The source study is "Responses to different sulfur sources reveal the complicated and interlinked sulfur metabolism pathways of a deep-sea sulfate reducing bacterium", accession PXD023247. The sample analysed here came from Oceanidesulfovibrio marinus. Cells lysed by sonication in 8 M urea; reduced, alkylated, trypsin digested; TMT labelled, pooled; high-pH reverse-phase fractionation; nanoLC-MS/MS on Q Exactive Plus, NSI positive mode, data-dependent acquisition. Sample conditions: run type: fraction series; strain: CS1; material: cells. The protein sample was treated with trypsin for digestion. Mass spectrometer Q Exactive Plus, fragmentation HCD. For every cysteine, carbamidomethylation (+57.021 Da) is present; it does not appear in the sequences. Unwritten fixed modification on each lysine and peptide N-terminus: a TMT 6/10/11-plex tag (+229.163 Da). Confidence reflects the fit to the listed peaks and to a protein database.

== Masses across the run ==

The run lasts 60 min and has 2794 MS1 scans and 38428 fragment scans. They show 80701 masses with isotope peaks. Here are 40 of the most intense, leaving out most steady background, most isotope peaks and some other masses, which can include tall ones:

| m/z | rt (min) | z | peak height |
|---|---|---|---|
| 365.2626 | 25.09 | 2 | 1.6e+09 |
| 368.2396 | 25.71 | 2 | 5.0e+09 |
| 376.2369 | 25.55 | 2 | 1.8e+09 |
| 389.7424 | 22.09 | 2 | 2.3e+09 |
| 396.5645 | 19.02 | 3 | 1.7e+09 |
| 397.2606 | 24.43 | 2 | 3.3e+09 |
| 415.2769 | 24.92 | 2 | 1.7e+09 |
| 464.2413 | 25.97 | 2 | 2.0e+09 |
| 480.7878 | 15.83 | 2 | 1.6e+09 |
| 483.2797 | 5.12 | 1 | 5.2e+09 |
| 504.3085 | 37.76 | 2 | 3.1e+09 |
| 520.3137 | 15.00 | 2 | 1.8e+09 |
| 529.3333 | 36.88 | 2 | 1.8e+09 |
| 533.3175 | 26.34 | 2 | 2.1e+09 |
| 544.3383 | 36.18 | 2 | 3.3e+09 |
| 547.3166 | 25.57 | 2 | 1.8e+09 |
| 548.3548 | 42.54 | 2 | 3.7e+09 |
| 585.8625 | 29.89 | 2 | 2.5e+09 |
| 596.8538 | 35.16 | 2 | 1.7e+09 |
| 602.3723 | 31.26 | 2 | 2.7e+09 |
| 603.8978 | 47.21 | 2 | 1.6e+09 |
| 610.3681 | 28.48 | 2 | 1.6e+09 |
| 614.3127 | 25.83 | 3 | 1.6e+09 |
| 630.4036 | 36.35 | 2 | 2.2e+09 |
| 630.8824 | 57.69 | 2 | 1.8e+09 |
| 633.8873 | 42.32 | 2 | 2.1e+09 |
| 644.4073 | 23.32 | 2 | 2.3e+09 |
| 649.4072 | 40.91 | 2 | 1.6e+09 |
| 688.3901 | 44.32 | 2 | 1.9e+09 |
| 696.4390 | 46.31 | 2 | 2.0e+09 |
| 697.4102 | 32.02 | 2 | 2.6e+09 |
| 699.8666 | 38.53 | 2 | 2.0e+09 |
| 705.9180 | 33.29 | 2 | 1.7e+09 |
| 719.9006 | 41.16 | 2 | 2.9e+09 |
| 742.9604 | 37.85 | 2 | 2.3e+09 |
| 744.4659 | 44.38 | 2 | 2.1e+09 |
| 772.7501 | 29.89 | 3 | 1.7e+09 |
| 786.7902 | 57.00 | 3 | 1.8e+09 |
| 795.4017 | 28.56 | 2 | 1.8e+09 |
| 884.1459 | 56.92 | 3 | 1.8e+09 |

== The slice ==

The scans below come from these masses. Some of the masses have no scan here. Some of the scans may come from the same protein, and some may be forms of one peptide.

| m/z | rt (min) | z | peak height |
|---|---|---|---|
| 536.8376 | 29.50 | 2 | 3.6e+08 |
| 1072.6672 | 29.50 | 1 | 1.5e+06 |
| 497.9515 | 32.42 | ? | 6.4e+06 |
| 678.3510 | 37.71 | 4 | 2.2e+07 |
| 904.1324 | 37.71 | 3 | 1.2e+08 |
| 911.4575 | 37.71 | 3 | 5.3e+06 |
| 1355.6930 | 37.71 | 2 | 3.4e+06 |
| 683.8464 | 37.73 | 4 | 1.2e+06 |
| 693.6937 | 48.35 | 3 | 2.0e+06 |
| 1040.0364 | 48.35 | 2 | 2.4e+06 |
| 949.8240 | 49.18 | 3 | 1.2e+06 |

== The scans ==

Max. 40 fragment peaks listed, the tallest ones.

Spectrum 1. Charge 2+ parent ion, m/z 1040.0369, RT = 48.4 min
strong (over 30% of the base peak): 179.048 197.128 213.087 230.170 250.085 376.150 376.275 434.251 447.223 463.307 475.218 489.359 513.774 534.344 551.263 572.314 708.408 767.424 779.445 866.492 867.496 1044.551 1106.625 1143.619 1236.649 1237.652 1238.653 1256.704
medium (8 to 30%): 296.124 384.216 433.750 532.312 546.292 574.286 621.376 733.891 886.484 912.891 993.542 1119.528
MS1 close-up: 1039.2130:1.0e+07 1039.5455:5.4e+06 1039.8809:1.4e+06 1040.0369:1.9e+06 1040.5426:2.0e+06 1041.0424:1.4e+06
Putative peptide: AQSLEQTGVLPDYVVAC
Probability: 0.90
Marked peaks: y(1) at 179.048, tag ion at 230.170, y(2) at 250.085, int. PDY at 376.150, int. PDYV at 475.218, int. PDYVV at 574.286, b(6) at 886.484, b(8) at 1044.551, b(9) at 1143.619, b(10) at 1256.704

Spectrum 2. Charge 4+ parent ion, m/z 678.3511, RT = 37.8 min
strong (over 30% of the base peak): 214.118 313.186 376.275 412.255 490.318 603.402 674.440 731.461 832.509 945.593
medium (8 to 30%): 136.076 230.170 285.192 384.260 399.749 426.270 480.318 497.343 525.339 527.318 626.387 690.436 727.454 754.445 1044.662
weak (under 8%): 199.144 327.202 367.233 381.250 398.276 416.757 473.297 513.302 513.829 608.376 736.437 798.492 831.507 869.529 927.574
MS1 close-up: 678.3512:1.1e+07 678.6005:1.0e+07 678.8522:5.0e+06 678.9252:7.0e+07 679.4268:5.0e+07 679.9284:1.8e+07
Putative peptide: LVGVEAAGTGEPDCYNSASINK
Probability: 0.90
Marked peaks: immonium Y at 136.076, tag ion at 230.170, y(1) at 376.275, y(2)-17 at 473.297, y(2) at 490.318, y(3) at 603.402, y(4) at 690.436, b(5) at 727.454, b(6) at 798.492, b(7) at 869.529

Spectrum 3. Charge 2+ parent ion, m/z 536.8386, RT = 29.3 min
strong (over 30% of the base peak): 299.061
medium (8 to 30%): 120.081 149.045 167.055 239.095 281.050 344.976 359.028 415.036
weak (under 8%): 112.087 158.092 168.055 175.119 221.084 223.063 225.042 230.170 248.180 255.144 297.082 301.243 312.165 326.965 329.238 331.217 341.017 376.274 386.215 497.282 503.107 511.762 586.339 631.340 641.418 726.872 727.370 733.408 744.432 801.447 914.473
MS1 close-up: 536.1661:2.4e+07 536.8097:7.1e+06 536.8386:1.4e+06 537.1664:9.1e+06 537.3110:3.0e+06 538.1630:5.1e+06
Putative peptide: VVVNLSGR
Probability: 0.90
Marked peaks: immonium R-17 at 112.087, y(1)-17 at 158.092, y(1) at 175.119, tag ion at 230.170, a(1) at 301.243, b(1) at 329.238, b(4) at 641.418, y(7) at 744.432

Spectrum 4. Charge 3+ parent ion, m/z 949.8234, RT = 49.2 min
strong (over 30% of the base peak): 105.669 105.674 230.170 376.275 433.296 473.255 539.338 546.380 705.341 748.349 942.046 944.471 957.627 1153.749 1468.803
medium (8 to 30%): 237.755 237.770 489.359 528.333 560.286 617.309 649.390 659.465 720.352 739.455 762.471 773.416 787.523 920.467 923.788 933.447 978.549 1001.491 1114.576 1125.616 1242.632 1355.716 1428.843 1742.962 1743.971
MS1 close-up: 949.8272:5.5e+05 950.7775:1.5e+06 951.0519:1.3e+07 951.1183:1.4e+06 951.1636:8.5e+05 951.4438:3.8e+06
Putative peptide: ATYTSVNDEQAIEAFN[Deamidated]TLCLK
Probability: 0.85
Marked peaks: tag ion at 230.170, y(1) at 376.275, y(2) at 489.359, y(3) at 649.390, y(4) at 762.471, y(6) at 978.549, y(7) at 1125.616

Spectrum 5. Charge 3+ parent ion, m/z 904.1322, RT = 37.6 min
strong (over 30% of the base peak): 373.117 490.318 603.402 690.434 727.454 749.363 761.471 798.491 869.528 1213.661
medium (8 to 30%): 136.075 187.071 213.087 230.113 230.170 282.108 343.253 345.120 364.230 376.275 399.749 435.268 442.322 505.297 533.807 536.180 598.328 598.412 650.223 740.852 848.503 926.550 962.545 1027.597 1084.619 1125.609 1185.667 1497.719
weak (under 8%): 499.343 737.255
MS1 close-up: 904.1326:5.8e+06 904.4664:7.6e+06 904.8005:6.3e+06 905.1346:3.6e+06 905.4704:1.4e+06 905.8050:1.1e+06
Same neutral mass as scan 2, in a different charge state and at about the same time. Recurring here: that scan's b(5), b(6), b(7), y(1), y(2), y(3) and y(4).
Putative peptide: LVGVEAAGTGEPDCYNSASINK
Probability: 0.99
Marked peaks: immonium Y at 136.075, int. GE at 187.071, int. PD at 213.087, int. AGT at 230.113, tag ion at 230.170, b(1) at 343.253, int. PDC at 373.117, y(1) at 376.275, b(2) at 442.322, y(2) at 490.318, b(3) at 499.343, int. PDCY at 536.180, b(4) at 598.412, y(3) at 603.402, int. PDCYN at 650.223, y(4) at 690.434, b(5) at 727.454, int. PDCYNS at 737.255, y(11)-17^2+ at 740.852, y(11)^2+ at 749.363, y(5) at 761.471, b(6) at 798.491, y(6) at 848.503, b(7) at 869.528, b(8) at 926.550, y(7) at 962.545, b(9) at 1027.597, b(10) at 1084.619, y(8) at 1125.609, a(11) at 1185.667, b(11) at 1213.661, y(11) at 1497.719

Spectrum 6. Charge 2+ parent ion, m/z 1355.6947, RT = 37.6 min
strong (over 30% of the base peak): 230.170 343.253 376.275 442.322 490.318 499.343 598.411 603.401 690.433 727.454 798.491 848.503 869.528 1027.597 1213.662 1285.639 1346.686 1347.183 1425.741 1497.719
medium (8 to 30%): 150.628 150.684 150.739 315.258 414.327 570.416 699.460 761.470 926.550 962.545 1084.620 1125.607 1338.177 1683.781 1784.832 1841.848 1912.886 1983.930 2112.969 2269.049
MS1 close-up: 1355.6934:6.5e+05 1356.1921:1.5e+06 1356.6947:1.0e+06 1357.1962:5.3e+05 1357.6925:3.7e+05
The same neutral mass as scan 5, at another charge and at about the same time. Recurring here: that scan's y(2), y(3), y(4), y(5), y(6), y(7), y(8) and y(11).
Putative peptide: LVGVEAAGTGEPDCYNSASINK
Probability: 0.99
Marked peaks: tag ion at 230.170, a(1) at 315.258, b(1) at 343.253, y(1) at 376.275, a(2) at 414.327, b(2) at 442.322, y(2) at 490.318, b(3) at 499.343, a(4) at 570.416, b(4) at 598.411, y(3) at 603.401, y(4) at 690.433, a(5) at 699.460, b(5) at 727.454, y(5) at 761.470, b(6) at 798.491, y(6) at 848.503, b(7) at 869.528, b(8) at 926.550, y(7) at 962.545, b(9) at 1027.597, b(10) at 1084.620, y(8) at 1125.607, b(11) at 1213.662, y(9) at 1285.639, precursor-18^2+ at 1346.686, precursor-17^2+ at 1347.183, b(13) at 1425.741, y(11) at 1497.719, y(13) at 1683.781, y(14) at 1784.832, y(15) at 1841.848, y(16) at 1912.886, y(17) at 1983.930, y(18) at 2112.969, y(20) at 2269.049

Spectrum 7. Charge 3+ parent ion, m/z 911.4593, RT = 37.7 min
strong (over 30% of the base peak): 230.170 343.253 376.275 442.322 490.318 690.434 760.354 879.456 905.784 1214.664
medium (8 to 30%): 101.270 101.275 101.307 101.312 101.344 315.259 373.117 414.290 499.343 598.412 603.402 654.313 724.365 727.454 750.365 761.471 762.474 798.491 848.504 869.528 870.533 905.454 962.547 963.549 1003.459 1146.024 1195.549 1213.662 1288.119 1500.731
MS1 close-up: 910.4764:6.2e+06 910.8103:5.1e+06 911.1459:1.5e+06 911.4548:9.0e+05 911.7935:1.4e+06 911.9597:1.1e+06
Against scan 2, the neutral mass is about 21.98 Da heavier. Recurring here: that scan's b(5), b(6), b(7), y(1), y(2), y(3) and y(4).
Putative peptide: LVGVEAAGTGEPDCYNSASINK with a sodium ion in place of a proton (+21.982 Da) (unlocalised)
Probability: 0.90
Marked peaks: tag ion at 230.170, a(1) at 315.259, b(1) at 343.253, y(1) at 376.275, b(2) at 442.322, y(2) at 490.318, b(3) at 499.343, b(4) at 598.412, y(3) at 603.402, y(4) at 690.434, b(5) at 727.454, y(11)^2+ at 760.354, y(5) at 761.471, b(6) at 798.491, y(6) at 848.504, b(7) at 869.528, b(7) iso1 at 870.533, precursor-18^3+ at 905.454, precursor-17^3+ at 905.784, y(7) at 962.547, y(7) iso1 at 963.549, y(17)^2+ at 1003.459, y(20)^2+ at 1146.024, y(21)^2+ at 1195.549, b(11) at 1213.662, b(11) iso1 at 1214.664

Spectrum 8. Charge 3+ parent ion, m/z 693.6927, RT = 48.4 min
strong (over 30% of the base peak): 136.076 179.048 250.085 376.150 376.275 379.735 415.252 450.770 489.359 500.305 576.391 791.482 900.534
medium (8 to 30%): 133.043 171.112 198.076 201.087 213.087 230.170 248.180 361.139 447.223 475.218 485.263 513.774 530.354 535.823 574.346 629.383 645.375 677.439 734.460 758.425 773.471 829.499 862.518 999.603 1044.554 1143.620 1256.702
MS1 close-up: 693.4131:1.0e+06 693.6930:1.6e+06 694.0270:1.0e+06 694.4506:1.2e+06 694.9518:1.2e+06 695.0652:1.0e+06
Same neutral mass as scan 1, at another charge and at about the same time. Recurring here: scan 1's b(8), b(9), b(10), y(1) and y(2).
Putative peptide: AQSLEQTGVLPDYVVAC
Probability: 0.90
Marked peaks: immonium C(cam) at 133.043, immonium Y at 136.076, y(1) at 179.048, tag ion at 230.170, y(2) at 250.085, int. PDY at 376.150, int. PDYV at 475.218, b(4) at 629.383, b(5) at 758.425, b(8) at 1044.554, b(9) at 1143.620, b(10) at 1256.702

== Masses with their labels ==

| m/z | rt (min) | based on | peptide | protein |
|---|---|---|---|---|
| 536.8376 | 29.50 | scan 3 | VVVNLSGR | trpB |
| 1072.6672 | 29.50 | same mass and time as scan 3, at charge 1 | VVVNLSGR | trpB |
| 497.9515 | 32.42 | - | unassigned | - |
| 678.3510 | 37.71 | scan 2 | LVGVEAAGTGEPDCYNSASINK | trpB |
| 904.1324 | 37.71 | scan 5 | LVGVEAAGTGEPDCYNSASINK | trpB |
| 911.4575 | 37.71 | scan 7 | LVGVEAAGTGEPDCYNSASINK with a sodium ion in place of a proton (+21.982 Da); the site is not settled | trpB |
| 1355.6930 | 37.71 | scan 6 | LVGVEAAGTGEPDCYNSASINK | trpB |
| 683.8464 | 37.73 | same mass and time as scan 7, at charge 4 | LVGVEAAGTGEPDCYNSASINK, carrying a sodium ion in place of a proton (+21.982 Da) at an undetermined site | trpB |
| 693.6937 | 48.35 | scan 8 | AQSLEQTGVLPDYVVAC | trpB |
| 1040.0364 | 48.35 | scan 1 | AQSLEQTGVLPDYVVAC | trpB |
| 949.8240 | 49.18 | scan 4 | ATYTSVNDEQAIEAFN[Deamidated]TLCLK | trpB |

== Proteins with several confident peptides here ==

- Scans 1, 2, 3, 4, 5, 6, 7 and 8: 4 peptides of Tryptophan synthase beta chain (trpB, A0ABX6NHZ3). These scans cover residues 219-235, 257-278, 327-347 and 376-383 of its 402 residues.